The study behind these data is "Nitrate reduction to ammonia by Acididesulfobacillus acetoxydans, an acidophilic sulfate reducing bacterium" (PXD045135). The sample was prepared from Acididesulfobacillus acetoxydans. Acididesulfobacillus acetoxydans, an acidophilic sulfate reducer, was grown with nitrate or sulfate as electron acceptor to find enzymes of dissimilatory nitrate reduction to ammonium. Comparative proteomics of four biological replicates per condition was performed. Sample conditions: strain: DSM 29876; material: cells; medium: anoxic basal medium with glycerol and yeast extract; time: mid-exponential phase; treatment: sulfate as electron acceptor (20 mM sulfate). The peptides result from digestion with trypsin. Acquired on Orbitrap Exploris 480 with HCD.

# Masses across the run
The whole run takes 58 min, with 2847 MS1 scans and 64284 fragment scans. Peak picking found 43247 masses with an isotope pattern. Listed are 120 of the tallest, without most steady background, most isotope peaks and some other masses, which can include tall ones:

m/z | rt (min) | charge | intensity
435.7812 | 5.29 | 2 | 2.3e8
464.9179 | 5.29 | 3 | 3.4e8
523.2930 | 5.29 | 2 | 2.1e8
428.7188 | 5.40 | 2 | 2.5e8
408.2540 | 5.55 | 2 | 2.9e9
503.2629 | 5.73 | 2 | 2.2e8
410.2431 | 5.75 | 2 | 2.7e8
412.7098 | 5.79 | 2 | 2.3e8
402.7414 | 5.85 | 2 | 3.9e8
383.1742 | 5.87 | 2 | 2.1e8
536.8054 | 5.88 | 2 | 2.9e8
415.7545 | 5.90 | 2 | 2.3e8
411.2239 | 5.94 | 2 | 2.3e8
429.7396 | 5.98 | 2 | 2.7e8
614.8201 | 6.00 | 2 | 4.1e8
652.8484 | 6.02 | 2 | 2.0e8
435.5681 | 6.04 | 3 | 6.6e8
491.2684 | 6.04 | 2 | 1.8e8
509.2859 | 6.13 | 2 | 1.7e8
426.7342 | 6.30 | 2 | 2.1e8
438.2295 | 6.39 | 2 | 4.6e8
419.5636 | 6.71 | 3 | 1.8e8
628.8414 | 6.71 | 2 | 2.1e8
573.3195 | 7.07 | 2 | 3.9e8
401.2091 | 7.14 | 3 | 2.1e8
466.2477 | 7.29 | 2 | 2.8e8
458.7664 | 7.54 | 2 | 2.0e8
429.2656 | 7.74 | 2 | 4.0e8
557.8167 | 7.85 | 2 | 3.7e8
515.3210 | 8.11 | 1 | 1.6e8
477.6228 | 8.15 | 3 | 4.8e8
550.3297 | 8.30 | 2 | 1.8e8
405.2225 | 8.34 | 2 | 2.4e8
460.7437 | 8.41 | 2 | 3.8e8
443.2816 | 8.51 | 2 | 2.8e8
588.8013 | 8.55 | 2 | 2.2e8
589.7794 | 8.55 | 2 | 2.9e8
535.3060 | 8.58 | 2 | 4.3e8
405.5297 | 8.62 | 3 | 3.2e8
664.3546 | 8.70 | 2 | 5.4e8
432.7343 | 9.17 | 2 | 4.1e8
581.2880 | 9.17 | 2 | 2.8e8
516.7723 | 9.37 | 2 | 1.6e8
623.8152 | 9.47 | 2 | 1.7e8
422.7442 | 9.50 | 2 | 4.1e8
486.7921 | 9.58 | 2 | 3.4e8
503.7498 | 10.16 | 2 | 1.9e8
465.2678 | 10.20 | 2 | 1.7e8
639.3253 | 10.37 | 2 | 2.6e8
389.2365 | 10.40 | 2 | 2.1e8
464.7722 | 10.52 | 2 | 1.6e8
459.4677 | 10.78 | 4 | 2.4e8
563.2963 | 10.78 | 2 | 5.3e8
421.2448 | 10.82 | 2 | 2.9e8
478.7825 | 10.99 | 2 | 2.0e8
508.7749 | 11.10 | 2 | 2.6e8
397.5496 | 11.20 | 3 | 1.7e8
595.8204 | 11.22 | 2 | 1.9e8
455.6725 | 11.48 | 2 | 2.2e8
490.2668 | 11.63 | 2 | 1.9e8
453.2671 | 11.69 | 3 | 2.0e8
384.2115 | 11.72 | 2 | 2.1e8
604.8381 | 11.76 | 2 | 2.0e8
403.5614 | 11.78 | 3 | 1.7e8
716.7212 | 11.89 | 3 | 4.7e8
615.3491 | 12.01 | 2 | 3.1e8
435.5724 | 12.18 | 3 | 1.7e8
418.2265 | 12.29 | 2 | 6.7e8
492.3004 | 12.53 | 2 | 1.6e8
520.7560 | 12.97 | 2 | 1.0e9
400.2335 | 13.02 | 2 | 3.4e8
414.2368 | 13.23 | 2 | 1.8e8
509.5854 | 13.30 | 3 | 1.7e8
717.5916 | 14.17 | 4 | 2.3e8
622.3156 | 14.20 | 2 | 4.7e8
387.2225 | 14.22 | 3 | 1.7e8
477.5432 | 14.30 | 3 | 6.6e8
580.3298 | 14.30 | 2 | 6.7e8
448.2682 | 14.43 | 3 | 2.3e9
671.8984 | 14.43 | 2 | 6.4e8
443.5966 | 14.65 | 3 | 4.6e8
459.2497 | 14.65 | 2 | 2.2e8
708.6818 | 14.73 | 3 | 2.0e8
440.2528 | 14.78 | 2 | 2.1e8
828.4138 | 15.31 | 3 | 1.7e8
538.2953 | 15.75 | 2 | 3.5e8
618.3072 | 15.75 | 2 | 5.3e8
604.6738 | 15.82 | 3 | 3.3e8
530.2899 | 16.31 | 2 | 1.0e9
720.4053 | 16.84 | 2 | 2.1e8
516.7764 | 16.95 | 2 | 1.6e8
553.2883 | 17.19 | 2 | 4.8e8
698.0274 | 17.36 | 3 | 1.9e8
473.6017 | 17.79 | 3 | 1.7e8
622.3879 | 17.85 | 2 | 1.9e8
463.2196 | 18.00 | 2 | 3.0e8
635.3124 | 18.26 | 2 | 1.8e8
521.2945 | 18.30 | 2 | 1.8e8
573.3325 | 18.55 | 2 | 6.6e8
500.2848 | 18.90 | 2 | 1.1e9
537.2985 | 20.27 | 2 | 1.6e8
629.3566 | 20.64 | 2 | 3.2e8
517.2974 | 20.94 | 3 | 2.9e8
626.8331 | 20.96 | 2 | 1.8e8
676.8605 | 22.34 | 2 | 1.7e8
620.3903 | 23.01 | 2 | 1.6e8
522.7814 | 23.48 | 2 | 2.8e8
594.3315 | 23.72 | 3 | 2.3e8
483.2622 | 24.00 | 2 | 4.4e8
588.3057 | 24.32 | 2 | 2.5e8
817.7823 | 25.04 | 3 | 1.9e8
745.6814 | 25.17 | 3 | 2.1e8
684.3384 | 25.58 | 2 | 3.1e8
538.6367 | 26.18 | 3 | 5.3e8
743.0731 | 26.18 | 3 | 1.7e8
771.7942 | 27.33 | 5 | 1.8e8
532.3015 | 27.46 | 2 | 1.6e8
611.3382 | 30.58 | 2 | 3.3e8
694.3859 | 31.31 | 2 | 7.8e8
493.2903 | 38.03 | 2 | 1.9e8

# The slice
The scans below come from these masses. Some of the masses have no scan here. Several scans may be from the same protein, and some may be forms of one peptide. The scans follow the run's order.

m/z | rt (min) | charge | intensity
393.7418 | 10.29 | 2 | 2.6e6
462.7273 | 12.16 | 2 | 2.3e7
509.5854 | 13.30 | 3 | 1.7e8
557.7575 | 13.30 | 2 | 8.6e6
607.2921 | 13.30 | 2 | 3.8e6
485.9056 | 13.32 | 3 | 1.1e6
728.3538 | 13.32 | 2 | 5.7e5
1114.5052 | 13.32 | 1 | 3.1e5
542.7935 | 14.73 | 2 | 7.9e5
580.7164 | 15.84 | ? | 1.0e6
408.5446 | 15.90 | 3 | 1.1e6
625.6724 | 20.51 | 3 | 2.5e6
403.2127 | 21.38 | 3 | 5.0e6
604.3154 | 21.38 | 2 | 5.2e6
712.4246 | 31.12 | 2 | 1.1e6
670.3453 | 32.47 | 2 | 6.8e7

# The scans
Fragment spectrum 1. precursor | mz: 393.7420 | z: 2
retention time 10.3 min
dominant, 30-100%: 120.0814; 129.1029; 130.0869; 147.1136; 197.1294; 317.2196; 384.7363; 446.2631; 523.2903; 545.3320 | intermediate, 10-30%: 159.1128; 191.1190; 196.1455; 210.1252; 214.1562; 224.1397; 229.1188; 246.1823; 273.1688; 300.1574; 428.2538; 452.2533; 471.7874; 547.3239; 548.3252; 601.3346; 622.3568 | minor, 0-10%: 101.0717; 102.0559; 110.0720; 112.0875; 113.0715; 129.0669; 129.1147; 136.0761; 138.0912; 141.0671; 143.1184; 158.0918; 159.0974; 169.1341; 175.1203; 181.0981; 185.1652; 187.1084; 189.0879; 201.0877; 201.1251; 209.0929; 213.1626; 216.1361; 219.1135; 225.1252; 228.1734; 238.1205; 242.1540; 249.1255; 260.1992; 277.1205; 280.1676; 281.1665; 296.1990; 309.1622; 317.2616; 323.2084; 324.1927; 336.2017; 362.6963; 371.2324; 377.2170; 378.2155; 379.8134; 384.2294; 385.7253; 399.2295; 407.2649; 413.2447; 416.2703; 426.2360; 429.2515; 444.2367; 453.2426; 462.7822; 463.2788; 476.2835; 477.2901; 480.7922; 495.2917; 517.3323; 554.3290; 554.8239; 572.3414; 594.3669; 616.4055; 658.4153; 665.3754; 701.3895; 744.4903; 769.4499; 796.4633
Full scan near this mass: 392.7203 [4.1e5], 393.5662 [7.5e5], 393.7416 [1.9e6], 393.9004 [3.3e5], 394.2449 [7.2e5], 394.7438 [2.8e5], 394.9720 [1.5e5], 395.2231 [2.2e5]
Interpretation: QLVEAVK - highly likely; alternatively QIVEAVK - less likely
Peak assignments (first sequence):
m/z 101.0717: a1
m/z 102.0559: imm E
m/z 129.1029: y1-H2O
m/z 130.0869: y1-NH3
m/z 147.1136: y1
m/z 185.1652: int. LV-CO
m/z 201.0877: int. EA
m/z 201.1251: int. VE-CO
m/z 213.1626: int. LV
m/z 214.1562: a2
m/z 224.1397: b2-H2O
m/z 225.1252: b2-NH3
m/z 228.1734: y2-H2O
m/z 229.1188: int. VE
m/z 242.1540: b2
m/z 246.1823: y2
m/z 273.1688: y5++
m/z 300.1574: int. VEA
m/z 317.2196: y3
m/z 323.2084: b3-H2O
m/z 324.1927: b3-NH3
m/z 384.7363: precursor-H2O++
m/z 413.2447: int. LVEA
m/z 428.2538: y4-H2O
m/z 446.2631: y4
m/z 452.2533: b4-H2O
m/z 523.2903: b5-H2O
m/z 545.3320: y5
m/z 622.3568: b6-H2O
m/z 658.4153: y6

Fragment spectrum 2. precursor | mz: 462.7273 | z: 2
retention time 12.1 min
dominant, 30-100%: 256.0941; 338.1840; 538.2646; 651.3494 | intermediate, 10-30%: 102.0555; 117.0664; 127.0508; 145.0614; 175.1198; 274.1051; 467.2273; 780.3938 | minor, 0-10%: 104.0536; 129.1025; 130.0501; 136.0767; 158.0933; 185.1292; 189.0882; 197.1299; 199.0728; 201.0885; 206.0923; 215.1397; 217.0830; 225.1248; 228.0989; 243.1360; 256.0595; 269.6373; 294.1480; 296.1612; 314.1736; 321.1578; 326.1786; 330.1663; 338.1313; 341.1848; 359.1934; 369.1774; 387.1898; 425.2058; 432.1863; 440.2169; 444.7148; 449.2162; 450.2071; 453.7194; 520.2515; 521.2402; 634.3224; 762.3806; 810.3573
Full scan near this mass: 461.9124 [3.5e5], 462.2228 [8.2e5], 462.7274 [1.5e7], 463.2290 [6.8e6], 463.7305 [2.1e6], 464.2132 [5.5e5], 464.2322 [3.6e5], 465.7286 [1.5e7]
Interpretation: GSELAEYR - almost certain
Peak assignments:
m/z 102.0555: imm E
m/z 117.0664: a2
m/z 127.0508: b2-H2O
m/z 136.0767: imm Y
m/z 145.0614: b2
m/z 158.0933: y1-NH3
m/z 175.1198: y1
m/z 185.1292: int. LA
m/z 189.0882: int. SE-CO
m/z 199.0728: int. SE-H2O
m/z 201.0885: int. AE
m/z 215.1397: int. EL-CO
m/z 217.0830: int. SE
m/z 225.1248: int. EL-H2O
m/z 243.1360: int. EL
m/z 256.0941: b3-H2O
m/z 269.6373: y4++
m/z 274.1051: b3
m/z 296.1612: int. ELA-H2O
m/z 314.1736: int. ELA
m/z 321.1578: y2-NH3
m/z 326.1786: y5++
m/z 330.1663: int. SEL
m/z 338.1840: y2
m/z 359.1934: a4
m/z 369.1774: b4-H2O
m/z 387.1898: b4
m/z 440.2169: b5-H2O
m/z 449.2162: y3-H2O
m/z 453.7194: precursor-H2O++
m/z 467.2273: y3
m/z 520.2515: y4-H2O
m/z 521.2402: y4-NH3
m/z 538.2646: y4
m/z 634.3224: y5-NH3
m/z 651.3494: y5
m/z 762.3806: y6-H2O
m/z 780.3938: y6

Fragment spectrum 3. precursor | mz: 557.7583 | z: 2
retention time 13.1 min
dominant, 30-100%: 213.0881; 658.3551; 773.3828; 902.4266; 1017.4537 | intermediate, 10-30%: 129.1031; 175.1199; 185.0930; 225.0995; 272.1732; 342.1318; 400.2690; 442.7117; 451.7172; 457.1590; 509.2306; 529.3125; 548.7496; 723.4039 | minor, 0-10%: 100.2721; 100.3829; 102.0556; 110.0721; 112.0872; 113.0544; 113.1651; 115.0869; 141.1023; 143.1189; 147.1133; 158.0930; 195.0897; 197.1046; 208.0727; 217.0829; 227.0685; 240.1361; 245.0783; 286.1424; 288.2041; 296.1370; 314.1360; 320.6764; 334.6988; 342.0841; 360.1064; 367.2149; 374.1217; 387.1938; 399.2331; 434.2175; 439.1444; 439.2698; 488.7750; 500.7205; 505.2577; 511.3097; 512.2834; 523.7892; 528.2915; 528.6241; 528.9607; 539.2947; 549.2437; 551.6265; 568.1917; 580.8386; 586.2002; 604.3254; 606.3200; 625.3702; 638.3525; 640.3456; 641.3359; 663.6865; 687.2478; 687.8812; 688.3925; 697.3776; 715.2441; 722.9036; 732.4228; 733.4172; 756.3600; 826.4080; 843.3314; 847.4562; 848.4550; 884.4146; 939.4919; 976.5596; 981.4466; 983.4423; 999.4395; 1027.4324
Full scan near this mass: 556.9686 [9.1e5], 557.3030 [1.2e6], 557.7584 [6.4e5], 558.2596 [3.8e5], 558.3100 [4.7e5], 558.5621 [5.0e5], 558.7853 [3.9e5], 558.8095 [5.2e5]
Interpretation: PDEDEEKPR - almost certain
Peak assignments:
m/z 102.0556: imm E
m/z 112.0872: imm R-NH3
m/z 158.0930: y1-NH3
m/z 175.1199: y1
m/z 185.0930: a2
m/z 213.0881: b2
m/z 217.0829: int. DE-CO
m/z 227.0685: int. DE-H2O
m/z 245.0783: int. DE
m/z 272.1732: y2
m/z 314.1360: a3
m/z 320.6764: y5-H2O++
m/z 342.1318: b3
m/z 360.1064: int. DED
m/z 374.1217: int. EDE
m/z 387.1938: y6++
m/z 400.2690: y3
m/z 439.1444: b4-H2O
m/z 442.7117: y7-H2O++
m/z 451.7172: y7++
m/z 457.1590: b4
m/z 500.7205: y8-NH3++
m/z 509.2306: y8++
m/z 512.2834: y4-NH3
m/z 529.3125: y4
m/z 548.7496: precursor-H2O++
m/z 549.2437: precursor-NH3++
m/z 568.1917: b5-H2O
m/z 586.2002: b5
m/z 640.3456: y5-H2O
m/z 658.3551: y5
m/z 687.2478: a6
m/z 715.2441: b6
m/z 756.3600: y6-NH3
m/z 773.3828: y6
m/z 884.4146: y7-H2O
m/z 902.4266: y7
m/z 999.4395: y8-H2O
m/z 1017.4537: y8

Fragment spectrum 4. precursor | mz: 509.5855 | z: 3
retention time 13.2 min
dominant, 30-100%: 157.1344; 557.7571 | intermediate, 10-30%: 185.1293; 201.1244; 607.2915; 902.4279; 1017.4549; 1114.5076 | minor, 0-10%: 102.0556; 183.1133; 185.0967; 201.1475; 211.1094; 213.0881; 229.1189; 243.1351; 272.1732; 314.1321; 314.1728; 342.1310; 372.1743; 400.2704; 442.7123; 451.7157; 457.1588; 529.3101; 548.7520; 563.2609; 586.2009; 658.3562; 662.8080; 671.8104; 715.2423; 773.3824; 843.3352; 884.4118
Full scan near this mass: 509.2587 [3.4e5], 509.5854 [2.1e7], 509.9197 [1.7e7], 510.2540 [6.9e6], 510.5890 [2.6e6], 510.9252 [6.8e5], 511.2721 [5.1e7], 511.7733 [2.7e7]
Against scan 3, this peptide measures about 412.23 Da heavier. The two peak together, so the shorter may have broken off the longer in the ion source. Shared peaks include scan 3's y2, y3, y4, y5, y6, y7, y7++ and y8.
Interpretation: AIEVPDEDEEKPR - almost certain
Peak assignments:
m/z 102.0556: imm E
m/z 157.1344: a2
m/z 185.1293: b2
m/z 201.1244: int. EV-CO
m/z 211.1094: int. EV-H2O
m/z 213.0881: int. PD
m/z 229.1189: int. EV
m/z 243.1351: int. IE
m/z 272.1732: y2
m/z 314.1728: b3
m/z 342.1310: int. PDE
m/z 400.2704: y3
m/z 442.7123: y7-H2O++
m/z 451.7157: y7++
m/z 457.1588: int. PDED
m/z 529.3101: y4
m/z 548.7520: y9-H2O++
m/z 557.7571: y9++
m/z 586.2009: int. PDEDE
m/z 607.2915: y10++
m/z 658.3562: y5
m/z 662.8080: y11-H2O++
m/z 671.8104: y11++
m/z 715.2423: int. PDEDEE
m/z 773.3824: y6
m/z 884.4118: y7-H2O
m/z 902.4279: y7
m/z 1017.4549: y8
m/z 1114.5076: y9

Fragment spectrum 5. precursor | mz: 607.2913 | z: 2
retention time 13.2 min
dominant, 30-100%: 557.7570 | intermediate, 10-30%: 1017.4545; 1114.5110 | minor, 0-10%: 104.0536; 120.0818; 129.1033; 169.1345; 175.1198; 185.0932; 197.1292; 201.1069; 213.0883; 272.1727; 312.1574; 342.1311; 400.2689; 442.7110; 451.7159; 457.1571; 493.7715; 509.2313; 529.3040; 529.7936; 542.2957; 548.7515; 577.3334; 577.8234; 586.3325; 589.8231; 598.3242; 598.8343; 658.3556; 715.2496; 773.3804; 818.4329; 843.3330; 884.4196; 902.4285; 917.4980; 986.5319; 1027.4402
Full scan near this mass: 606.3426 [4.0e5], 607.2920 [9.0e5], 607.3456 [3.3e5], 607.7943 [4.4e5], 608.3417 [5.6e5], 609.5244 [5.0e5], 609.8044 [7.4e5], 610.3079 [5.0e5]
Against scan 3, the neutral mass is about 99.07 Da heavier. The two peak together, so the shorter may have broken off the longer in the ion source. The peaks in common include that scan's y2, y3, y5, y6, y7, y7++, y8 and y8++. Shifted by that mass: that scan's b2 to 312.1574 (b3 here).
Interpretation: VPDEDEEKPR - almost certain
Peak assignments:
m/z 169.1345: a2
m/z 175.1198: y1
m/z 185.0932: int. PD-CO
m/z 197.1292: b2
m/z 213.0883: int. PD
m/z 272.1727: y2
m/z 312.1574: b3
m/z 342.1311: int. PDE
m/z 400.2689: y3
m/z 442.7110: y7-H2O++
m/z 451.7159: y7++
m/z 457.1571: int. PDED
m/z 509.2313: y8++
m/z 548.7515: y9-H2O++
m/z 557.7570: y9++
m/z 658.3556: y5
m/z 715.2496: int. PDEDEE
m/z 773.3804: y6
m/z 884.4196: y7-H2O
m/z 902.4285: y7
m/z 1017.4545: y8
m/z 1114.5110: y9

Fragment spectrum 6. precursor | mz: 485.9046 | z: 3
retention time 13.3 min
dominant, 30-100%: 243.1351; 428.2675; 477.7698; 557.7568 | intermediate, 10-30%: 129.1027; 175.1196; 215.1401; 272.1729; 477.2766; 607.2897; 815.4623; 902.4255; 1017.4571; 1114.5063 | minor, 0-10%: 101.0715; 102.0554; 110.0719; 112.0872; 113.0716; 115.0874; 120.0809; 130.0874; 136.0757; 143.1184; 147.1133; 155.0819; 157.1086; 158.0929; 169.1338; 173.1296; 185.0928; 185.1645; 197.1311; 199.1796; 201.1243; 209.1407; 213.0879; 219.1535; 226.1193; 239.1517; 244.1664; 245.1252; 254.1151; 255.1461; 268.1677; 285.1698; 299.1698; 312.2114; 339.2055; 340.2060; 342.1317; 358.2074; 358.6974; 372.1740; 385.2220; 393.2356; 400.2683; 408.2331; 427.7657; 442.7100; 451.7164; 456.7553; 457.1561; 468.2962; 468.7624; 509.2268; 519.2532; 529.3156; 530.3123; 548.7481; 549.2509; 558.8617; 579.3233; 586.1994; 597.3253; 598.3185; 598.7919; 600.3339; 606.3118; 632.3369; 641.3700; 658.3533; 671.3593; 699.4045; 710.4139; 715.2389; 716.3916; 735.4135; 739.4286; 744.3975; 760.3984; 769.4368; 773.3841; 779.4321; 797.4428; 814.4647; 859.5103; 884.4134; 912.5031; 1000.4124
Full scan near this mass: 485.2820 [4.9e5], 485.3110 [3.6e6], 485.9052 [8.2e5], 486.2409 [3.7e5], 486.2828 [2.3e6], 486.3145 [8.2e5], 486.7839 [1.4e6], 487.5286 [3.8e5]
Against scan 4, this peptide measures about 71.04 Da lighter. The two peak together, so the shorter may have broken off the longer in the ion source. Shared peaks include scan 4's y5, y6, y7, y7++, y8, y9, y9++ and y10++. Shifted by that mass: that scan's b3 to 243.1351 (b2 here).
Interpretation: IEVPDEDEEKPR - almost certain
Peak assignments:
m/z 102.0554: imm E
m/z 112.0872: imm R-NH3
m/z 157.1086: y1-H2O
m/z 158.0929: y1-NH3
m/z 169.1338: int. VP-CO
m/z 175.1196: y1
m/z 185.0928: int. PD-CO
m/z 197.1311: int. VP
m/z 213.0879: int. PD
m/z 215.1401: a2
m/z 243.1351: b2
m/z 255.1461: y2-NH3
m/z 272.1729: y2
m/z 342.1317: int. PDE
m/z 372.1740: y9+++
m/z 400.2683: y3
m/z 442.7100: y7-H2O++
m/z 451.7164: y7++
m/z 457.1561: int. PDED
m/z 509.2268: y8++
m/z 529.3156: y4
m/z 548.7481: y9-H2O++
m/z 549.2509: y9-H2O++ 13C
m/z 557.7568: y9++
m/z 586.1994: int. PDEDE
m/z 607.2897: y10++
m/z 658.3533: y5
m/z 773.3841: y6
m/z 884.4134: y7-H2O
m/z 902.4255: y7
m/z 1017.4571: y8
m/z 1114.5063: y9

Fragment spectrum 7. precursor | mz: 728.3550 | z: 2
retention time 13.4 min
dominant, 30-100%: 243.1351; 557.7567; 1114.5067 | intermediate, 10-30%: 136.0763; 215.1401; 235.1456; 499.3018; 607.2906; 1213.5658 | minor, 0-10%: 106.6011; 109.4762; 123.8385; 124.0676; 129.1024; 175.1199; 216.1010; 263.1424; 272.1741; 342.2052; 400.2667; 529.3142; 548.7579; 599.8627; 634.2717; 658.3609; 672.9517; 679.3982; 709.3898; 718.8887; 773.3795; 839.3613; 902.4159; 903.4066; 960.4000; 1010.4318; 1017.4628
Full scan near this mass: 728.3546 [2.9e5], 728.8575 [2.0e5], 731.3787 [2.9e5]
The same neutral mass as scan 6, in a different charge state and at about the same time. The peaks in common include scan 6's y4, y5, y6, y7, y8, y9, y9++ and y10++.
Interpretation: IEVPDEDEEKPR - almost certain
Peak assignments:
m/z 175.1199: y1
m/z 215.1401: a2
m/z 243.1351: b2
m/z 272.1741: y2
m/z 342.2052: b3
m/z 400.2667: y3
m/z 529.3142: y4
m/z 548.7579: y9-H2O++
m/z 557.7567: y9++
m/z 607.2906: y10++
m/z 658.3609: y5
m/z 773.3795: y6
m/z 902.4159: y7
m/z 1017.4628: y8
m/z 1114.5067: y9
m/z 1213.5658: y10

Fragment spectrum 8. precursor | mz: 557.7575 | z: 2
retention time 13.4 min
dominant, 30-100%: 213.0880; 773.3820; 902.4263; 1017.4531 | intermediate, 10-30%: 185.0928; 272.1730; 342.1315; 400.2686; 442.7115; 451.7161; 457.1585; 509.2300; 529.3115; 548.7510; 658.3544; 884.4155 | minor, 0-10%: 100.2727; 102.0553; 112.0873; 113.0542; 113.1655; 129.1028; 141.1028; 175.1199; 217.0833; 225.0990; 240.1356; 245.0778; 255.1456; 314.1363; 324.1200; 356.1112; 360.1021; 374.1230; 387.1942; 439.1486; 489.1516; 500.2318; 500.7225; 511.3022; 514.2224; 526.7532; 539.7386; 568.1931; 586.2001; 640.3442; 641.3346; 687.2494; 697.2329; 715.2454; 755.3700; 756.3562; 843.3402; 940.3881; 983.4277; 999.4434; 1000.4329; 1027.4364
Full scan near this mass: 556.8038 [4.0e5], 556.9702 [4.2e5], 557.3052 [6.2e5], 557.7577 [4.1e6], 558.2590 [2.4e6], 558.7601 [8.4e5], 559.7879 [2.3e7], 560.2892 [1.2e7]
Same precursor as scan 3 and at about the same time. Shared peaks include scan 3's y4, y5, y6, y6++, y7, y7++, y8 and y8++.
Interpretation: PDEDEEKPR - almost certain
Peak assignments:
m/z 102.0553: imm E
m/z 112.0873: imm R-NH3
m/z 175.1199: y1
m/z 185.0928: a2
m/z 213.0880: b2
m/z 217.0833: int. DE-CO
m/z 245.0778: int. DE
m/z 255.1456: y2-NH3
m/z 272.1730: y2
m/z 314.1363: a3
m/z 324.1200: b3-H2O
m/z 342.1315: b3
m/z 356.1112: int. EDE-H2O
m/z 374.1230: int. EDE
m/z 387.1942: y6++
m/z 400.2686: y3
m/z 439.1486: b4-H2O
m/z 442.7115: y7-H2O++
m/z 451.7161: y7++
m/z 457.1585: b4
m/z 489.1516: int. DEDE
m/z 509.2300: y8++
m/z 511.3022: y4-H2O
m/z 529.3115: y4
m/z 548.7510: precursor-H2O++
m/z 568.1931: b5-H2O
m/z 586.2001: b5
m/z 640.3442: y5-H2O
m/z 641.3346: y5-NH3
m/z 658.3544: y5
m/z 687.2494: a6
m/z 697.2329: b6-H2O
m/z 715.2454: b6
m/z 755.3700: y6-H2O
m/z 756.3562: y6-NH3
m/z 773.3820: y6
m/z 843.3402: b7
m/z 884.4155: y7-H2O
m/z 902.4263: y7
m/z 940.3881: b8
m/z 999.4434: y8-H2O
m/z 1000.4329: y8-NH3
m/z 1017.4531: y8

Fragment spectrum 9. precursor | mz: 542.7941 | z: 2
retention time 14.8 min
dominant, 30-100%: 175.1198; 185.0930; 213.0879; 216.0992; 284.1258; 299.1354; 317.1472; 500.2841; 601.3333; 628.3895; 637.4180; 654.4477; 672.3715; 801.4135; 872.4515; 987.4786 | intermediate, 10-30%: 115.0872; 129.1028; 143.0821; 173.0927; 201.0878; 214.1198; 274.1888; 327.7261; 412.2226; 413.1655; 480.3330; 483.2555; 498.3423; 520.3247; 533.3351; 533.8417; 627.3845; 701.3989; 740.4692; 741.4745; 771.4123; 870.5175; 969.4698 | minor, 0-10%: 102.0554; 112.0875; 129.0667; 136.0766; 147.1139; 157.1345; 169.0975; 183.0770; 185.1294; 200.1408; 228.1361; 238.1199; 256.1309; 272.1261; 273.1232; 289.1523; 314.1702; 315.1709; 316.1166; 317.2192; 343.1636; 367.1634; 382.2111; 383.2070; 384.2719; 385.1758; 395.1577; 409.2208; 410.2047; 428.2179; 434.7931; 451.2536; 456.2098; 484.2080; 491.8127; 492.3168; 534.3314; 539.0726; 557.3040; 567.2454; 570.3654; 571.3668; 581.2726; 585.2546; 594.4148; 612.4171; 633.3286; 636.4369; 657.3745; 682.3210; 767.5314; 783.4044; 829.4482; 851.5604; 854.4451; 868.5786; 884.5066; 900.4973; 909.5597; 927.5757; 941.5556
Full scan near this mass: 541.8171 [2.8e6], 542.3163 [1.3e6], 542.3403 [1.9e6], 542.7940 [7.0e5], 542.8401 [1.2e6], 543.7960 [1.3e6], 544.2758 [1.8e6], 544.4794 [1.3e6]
Interpretation: EALNIPSGQR - highly likely
Peak assignments:
m/z 102.0554: a1
m/z 112.0875: imm R-NH3
m/z 173.0927: a2
m/z 175.1198: y1
m/z 183.0770: b2-H2O
m/z 201.0878: b2
m/z 314.1702: b3
m/z 410.2047: b4-H2O
m/z 428.2179: b4
m/z 657.3745: y6
m/z 771.4123: y7
m/z 884.5066: y8
Likely interfering peptide: AAAELGGPVAVK/2 at m/z 541.82, with b2 143.0821, y1 147.1139, b3 214.1198, y3 317.2192, b4 343.1636, y6 570.3654, y7 627.3845, y8 740.4692

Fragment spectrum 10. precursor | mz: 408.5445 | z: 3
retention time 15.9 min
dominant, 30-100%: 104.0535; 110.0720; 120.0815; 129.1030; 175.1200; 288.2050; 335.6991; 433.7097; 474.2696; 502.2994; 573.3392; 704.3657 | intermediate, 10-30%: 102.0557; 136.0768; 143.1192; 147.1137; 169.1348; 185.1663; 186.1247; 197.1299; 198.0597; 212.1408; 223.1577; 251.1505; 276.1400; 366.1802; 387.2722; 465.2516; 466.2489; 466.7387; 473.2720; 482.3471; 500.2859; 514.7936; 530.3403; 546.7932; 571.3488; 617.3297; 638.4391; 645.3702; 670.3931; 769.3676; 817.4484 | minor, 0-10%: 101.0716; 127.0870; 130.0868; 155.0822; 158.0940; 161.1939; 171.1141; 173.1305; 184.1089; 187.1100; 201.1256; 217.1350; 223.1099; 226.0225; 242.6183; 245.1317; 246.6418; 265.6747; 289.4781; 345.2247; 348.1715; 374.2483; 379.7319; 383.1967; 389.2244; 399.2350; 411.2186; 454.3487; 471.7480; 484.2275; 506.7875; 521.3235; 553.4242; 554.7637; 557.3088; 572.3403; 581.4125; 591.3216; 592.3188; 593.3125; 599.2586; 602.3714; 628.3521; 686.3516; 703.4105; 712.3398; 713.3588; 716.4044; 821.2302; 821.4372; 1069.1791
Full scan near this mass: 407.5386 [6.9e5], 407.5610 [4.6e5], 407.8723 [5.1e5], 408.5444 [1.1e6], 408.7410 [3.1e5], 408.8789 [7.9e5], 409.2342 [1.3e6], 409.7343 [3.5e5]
Interpretation: MM[Oxidation]KISDDVLR - highly likely; alternatively M[Oxidation]MKISDDVLR - less likely
Peak assignments (first sequence):
m/z 104.0535: imm M
m/z 158.0940: y1-NH3
m/z 175.1200: y1
m/z 288.2050: y2
m/z 387.2722: y3
m/z 389.2244: int. M[Oxidation]KI
m/z 473.2720: y8++
m/z 502.2994: y4
m/z 514.7936: y9-CH4SO++
m/z 546.7932: y9++
m/z 617.3297: y5
m/z 686.3516: y6-H2O
m/z 704.3657: y6
m/z 817.4484: y7
Likely interfering peptide: IRVLVGKPGLDGHDR/4 at m/z 408.74, with b4 482.3471, y4 484.2275, y5 599.2586, b6 638.4391, y6 712.3398, y7 769.3676

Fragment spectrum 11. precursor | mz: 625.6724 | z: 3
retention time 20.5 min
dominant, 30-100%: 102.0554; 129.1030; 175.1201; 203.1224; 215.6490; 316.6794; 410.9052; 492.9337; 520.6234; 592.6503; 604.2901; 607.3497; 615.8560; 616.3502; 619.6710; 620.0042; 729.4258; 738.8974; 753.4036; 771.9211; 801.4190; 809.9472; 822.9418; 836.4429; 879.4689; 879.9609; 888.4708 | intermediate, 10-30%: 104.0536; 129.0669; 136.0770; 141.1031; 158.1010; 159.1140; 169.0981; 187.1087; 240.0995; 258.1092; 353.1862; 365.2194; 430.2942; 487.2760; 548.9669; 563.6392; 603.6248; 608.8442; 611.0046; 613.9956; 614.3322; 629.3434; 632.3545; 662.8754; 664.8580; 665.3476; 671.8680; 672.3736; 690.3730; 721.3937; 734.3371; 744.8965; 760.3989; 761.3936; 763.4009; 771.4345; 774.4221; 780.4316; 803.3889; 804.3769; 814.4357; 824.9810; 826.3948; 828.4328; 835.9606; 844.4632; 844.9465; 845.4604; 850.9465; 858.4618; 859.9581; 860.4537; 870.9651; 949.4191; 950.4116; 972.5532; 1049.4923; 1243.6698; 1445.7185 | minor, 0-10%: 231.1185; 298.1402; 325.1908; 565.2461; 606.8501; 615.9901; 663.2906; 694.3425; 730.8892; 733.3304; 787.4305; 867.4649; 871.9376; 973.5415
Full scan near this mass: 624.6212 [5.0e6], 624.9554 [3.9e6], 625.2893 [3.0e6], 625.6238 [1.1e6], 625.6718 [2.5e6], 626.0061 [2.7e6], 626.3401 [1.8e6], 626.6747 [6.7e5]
Interpretation: VSETLDRLSLESDRVR - almost certain
Peak assignments:
m/z 102.0554: imm E
m/z 159.1140: a2
m/z 169.0981: b2-H2O
m/z 175.1201: y1
m/z 187.1087: b2
m/z 215.6490: y3++
m/z 298.1402: b3-H2O
m/z 316.6794: y5++
m/z 430.2942: y3
m/z 520.6234: y13+++
m/z 563.6392: y14+++
m/z 592.6503: y15+++
m/z 606.8501: y10-H2O++
m/z 615.8560: y10++
m/z 619.6710: precursor-H2O+++
m/z 620.0042: precursor-NH3+++
m/z 632.3545: y5
m/z 664.8580: y11-NH3++
m/z 721.3937: y12-NH3++
m/z 761.3936: y6
m/z 771.4345: y13-H2O++
m/z 771.9211: y13-NH3++
m/z 780.4316: y13++
m/z 801.4190: b7
m/z 836.4429: y14-NH3++
m/z 844.9465: y14++
m/z 850.9465: b15++
m/z 879.4689: y15-H2O++
m/z 879.9609: y15-NH3++
m/z 888.4708: y15++
m/z 1243.6698: b11
m/z 1445.7185: b13

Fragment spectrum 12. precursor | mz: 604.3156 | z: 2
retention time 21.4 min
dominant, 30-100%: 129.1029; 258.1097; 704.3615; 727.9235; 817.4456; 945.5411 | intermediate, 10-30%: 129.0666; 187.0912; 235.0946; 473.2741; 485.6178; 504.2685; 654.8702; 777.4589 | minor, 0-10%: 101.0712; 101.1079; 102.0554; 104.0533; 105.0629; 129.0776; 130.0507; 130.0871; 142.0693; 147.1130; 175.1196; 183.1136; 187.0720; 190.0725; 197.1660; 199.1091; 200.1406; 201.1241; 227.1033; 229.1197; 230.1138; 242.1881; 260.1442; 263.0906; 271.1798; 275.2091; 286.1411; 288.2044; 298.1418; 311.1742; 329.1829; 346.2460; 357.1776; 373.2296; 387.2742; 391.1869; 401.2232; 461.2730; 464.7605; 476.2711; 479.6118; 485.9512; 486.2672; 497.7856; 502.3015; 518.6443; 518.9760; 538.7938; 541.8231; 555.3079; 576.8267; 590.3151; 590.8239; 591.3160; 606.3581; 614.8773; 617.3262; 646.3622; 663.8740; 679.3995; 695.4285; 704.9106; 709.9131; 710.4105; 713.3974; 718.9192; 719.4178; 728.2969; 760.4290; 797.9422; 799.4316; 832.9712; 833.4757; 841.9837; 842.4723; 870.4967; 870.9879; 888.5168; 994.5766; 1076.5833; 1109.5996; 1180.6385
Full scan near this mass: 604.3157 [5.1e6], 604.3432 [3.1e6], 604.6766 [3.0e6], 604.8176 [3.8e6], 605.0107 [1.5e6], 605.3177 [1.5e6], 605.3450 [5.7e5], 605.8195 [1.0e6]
Compared with scan 10, this peptide measures about 16.00 Da lighter. Recurring here: scan 10's y1, y2, y3, y4, y5, y6, y7 and y8++. Shifted by that mass, divided by the ion's charge: that scan's y9++ to 538.7938.
Interpretation: MMKISDDVLR - almost certain
Peak assignments:
m/z 101.1079: imm K
m/z 104.0533: imm M
m/z 175.1196: y1
m/z 235.0946: a2
m/z 263.0906: b2
m/z 271.1798: y2-NH3
m/z 288.2044: y2
m/z 373.2296: int. MKI
m/z 387.2742: y3
m/z 391.1869: b3
m/z 464.7605: y8-NH3++
m/z 473.2741: y8++
m/z 476.2711: a4
m/z 502.3015: y4
m/z 504.2685: b4
m/z 538.7938: y9++
m/z 617.3262: y5
m/z 704.3615: y6
m/z 799.4316: y7-H2O
m/z 817.4456: y7
m/z 945.5411: y8
m/z 1076.5833: y9
Likely interfering peptide: AGEVPEAIRKGIEDAKK/3 at m/z 604.34, with b2 129.0666, y1 147.1130, b3 258.1097, y2 275.2091, y3 346.2460, b4 357.1776, y4 461.2730, y5 590.3151, y7 760.4290, y8 888.5168

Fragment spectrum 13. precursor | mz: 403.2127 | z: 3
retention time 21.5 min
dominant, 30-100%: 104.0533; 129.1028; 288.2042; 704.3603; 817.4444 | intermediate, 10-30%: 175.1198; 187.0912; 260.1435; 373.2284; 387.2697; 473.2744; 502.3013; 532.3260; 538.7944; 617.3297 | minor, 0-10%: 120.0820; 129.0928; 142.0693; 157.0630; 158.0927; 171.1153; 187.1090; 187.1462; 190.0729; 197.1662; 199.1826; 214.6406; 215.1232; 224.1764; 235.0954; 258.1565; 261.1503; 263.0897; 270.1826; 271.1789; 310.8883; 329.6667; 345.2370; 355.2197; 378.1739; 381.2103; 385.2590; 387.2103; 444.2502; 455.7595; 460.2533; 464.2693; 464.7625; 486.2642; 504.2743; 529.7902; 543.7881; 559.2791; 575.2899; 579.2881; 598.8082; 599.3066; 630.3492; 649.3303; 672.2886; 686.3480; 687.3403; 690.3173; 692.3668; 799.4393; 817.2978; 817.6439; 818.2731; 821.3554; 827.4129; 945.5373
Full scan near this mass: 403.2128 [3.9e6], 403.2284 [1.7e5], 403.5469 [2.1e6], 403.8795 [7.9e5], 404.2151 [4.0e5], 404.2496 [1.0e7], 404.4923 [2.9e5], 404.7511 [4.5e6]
Same neutral mass as scan 12, in a different charge state and at about the same time. Shared peaks include that scan's y3, y4, y5, y6, y7, y8, y8++ and y9++.
Interpretation: MMKISDDVLR - almost certain
Peak assignments:
m/z 104.0533: imm M
m/z 158.0927: y1-NH3
m/z 175.1198: y1
m/z 187.0912: b3-H2O++
m/z 235.0954: a2
m/z 260.1435: int. MK
m/z 263.0897: b2
m/z 271.1789: y2-NH3
m/z 288.2042: y2
m/z 373.2284: int. MKI
m/z 387.2697: y3
m/z 444.2502: int. KISD
m/z 464.2693: y8-H2O++
m/z 464.7625: y8-NH3++
m/z 473.2744: y8++
m/z 502.3013: y4
m/z 504.2743: b4
m/z 529.7902: y9-H2O++
m/z 538.7944: y9++
m/z 617.3297: y5
m/z 686.3480: y6-H2O
m/z 687.3403: y6-NH3
m/z 704.3603: y6
m/z 799.4393: y7-H2O
m/z 817.4444: y7
m/z 821.3554: b7
m/z 945.5373: y8

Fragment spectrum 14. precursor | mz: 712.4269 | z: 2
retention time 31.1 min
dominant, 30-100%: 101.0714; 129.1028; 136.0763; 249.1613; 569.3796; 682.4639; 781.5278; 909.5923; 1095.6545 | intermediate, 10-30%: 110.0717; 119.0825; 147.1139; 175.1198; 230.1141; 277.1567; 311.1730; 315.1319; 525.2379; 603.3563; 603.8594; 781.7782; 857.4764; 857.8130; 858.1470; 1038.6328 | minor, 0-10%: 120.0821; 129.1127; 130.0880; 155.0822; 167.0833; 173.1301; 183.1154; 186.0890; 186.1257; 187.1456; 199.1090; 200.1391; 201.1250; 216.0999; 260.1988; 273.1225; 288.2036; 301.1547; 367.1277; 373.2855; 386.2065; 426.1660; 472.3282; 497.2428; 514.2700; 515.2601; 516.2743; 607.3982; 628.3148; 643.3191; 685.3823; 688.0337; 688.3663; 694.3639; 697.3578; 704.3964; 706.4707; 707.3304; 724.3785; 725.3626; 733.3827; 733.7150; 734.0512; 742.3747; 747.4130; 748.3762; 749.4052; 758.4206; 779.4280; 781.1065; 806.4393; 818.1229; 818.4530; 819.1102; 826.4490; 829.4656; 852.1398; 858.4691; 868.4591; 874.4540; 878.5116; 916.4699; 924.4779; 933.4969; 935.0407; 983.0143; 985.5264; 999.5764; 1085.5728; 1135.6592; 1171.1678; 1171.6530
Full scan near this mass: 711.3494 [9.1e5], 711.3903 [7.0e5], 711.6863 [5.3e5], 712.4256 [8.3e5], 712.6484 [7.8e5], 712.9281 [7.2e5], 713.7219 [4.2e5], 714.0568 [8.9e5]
Interpretation: LSQGEQVLPALLR - highly likely
Peak assignments:
m/z 101.0714: imm Q
m/z 129.1127: imm R
m/z 173.1301: a2
m/z 175.1198: y1
m/z 183.1154: b2-H2O
m/z 201.1250: b2
m/z 273.1225: int. SQG
m/z 288.2036: y2
m/z 311.1730: b3-H2O
m/z 315.1319: int. QGE
m/z 386.2065: b4
m/z 472.3282: y4
m/z 497.2428: b5-H2O
m/z 569.3796: y5
m/z 603.3563: y11-H2O++
m/z 603.8594: y11-H2O++ 13C
m/z 682.4639: y6
m/z 742.3747: b7
m/z 781.5278: y7
m/z 909.5923: y8
m/z 1038.6328: y9
m/z 1095.6545: y10

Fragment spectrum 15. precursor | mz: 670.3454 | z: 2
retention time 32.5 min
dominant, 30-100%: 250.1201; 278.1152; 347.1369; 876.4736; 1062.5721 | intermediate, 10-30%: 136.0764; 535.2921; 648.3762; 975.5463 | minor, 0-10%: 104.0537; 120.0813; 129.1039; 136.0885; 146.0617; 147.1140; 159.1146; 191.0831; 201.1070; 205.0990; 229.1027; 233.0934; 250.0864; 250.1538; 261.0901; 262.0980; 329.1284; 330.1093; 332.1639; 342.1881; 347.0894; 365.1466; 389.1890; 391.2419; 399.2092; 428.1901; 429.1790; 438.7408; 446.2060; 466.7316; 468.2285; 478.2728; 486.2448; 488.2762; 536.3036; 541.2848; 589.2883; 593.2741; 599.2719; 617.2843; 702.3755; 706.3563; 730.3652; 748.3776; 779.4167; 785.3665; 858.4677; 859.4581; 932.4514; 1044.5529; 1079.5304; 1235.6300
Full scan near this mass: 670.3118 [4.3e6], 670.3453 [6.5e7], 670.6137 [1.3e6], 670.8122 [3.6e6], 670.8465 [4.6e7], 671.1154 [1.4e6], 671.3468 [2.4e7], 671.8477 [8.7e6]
Interpretation: NYSVPMIGSMIK - almost certain
Peak assignments:
m/z 104.0537: imm M
m/z 129.1039: y1-H2O
m/z 136.0764: imm Y
m/z 147.1140: y1
m/z 201.1070: int. PM-CO
m/z 229.1027: int. PM
m/z 250.1201: a2
m/z 261.0901: b2-NH3
m/z 278.1152: b2
m/z 332.1639: int. SMI
m/z 342.1881: int. PMI
m/z 347.1369: b3-H2O
m/z 365.1466: b3
m/z 389.1890: int. MIGS
m/z 391.2419: y3
m/z 399.2092: int. PMIG
m/z 438.7408: y8++
m/z 446.2060: b4-H2O
m/z 478.2728: y4
m/z 486.2448: int. PMIGS
m/z 488.2762: y9++
m/z 535.2921: y5
m/z 617.2843: int. PMIGSM
m/z 648.3762: y6
m/z 779.4167: y7
m/z 858.4677: y8-H2O
m/z 859.4581: y8-NH3
m/z 876.4736: y8
m/z 975.5463: y9
m/z 1044.5529: y10-H2O
m/z 1062.5721: y10
Likely interfering peptide: MEFPELTEMGR/2 at m/z 670.31, with y5 593.2741, y6 706.3563, y8 932.4514, y9 1079.5304

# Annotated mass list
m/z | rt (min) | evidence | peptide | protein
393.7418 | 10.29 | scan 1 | QLVEAVK | ABC transporter (A0A8S0X3U3)
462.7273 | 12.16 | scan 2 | GSELAEYR | CoB--CoM heterodisulfide reductase 1 iron-sulfur subunit A (A0A8S0W1S7)
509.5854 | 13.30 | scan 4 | AIEVPDEDEEKPR | CoB--CoM heterodisulfide reductase 1 iron-sulfur subunit A (A0A8S0W1S7)
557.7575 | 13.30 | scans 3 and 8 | PDEDEEKPR | CoB--CoM heterodisulfide reductase 1 iron-sulfur subunit A (A0A8S0W1S7)
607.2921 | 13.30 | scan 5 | VPDEDEEKPR | CoB--CoM heterodisulfide reductase 1 iron-sulfur subunit A (A0A8S0W1S7)
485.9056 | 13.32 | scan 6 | IEVPDEDEEKPR | CoB--CoM heterodisulfide reductase 1 iron-sulfur subunit A (A0A8S0W1S7)
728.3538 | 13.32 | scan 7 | IEVPDEDEEKPR | CoB--CoM heterodisulfide reductase 1 iron-sulfur subunit A (A0A8S0W1S7)
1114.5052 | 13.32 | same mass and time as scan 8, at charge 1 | PDEDEEKPR | CoB--CoM heterodisulfide reductase 1 iron-sulfur subunit A (A0A8S0W1S7)
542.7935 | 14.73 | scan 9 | EALNIPSGQR | dCMP deaminase (A0A8S0XUU1)
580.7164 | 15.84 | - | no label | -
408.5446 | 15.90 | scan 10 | MM[Oxidation]KISDDVLR (site uncertain) | rpsF
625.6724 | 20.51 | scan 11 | VSETLDRLSLESDRVR | CoB--CoM heterodisulfide reductase 1 iron-sulfur subunit A (A0A8S0W1S7)
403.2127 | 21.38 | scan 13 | MMKISDDVLR | rpsF
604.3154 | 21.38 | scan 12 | MMKISDDVLR | rpsF
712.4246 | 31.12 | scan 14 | LSQGEQVLPALLR | ABC transporter (A0A8S0X3U3)
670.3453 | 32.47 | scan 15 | NYSVPMIGSMIK | CoB--CoM heterodisulfide reductase 1 iron-sulfur subunit A (A0A8S0W1S7)

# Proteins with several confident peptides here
- Scans 1 and 14: 2 peptides of ABC transporter (DEACI_1023, A0A8S0X3U3). These scans cover residues 24-30 and 277-289 of its 327 residues.
- Scans 2, 3, 4, 5, 6, 7, 8, 11 and 15: 7 peptides of CoB--CoM heterodisulfide reductase 1 iron-sulfur subunit A (DEACI_0457, A0A8S0W1S7). These scans cover residues 581-605, 678-685 and 689-704 of its 738 residues.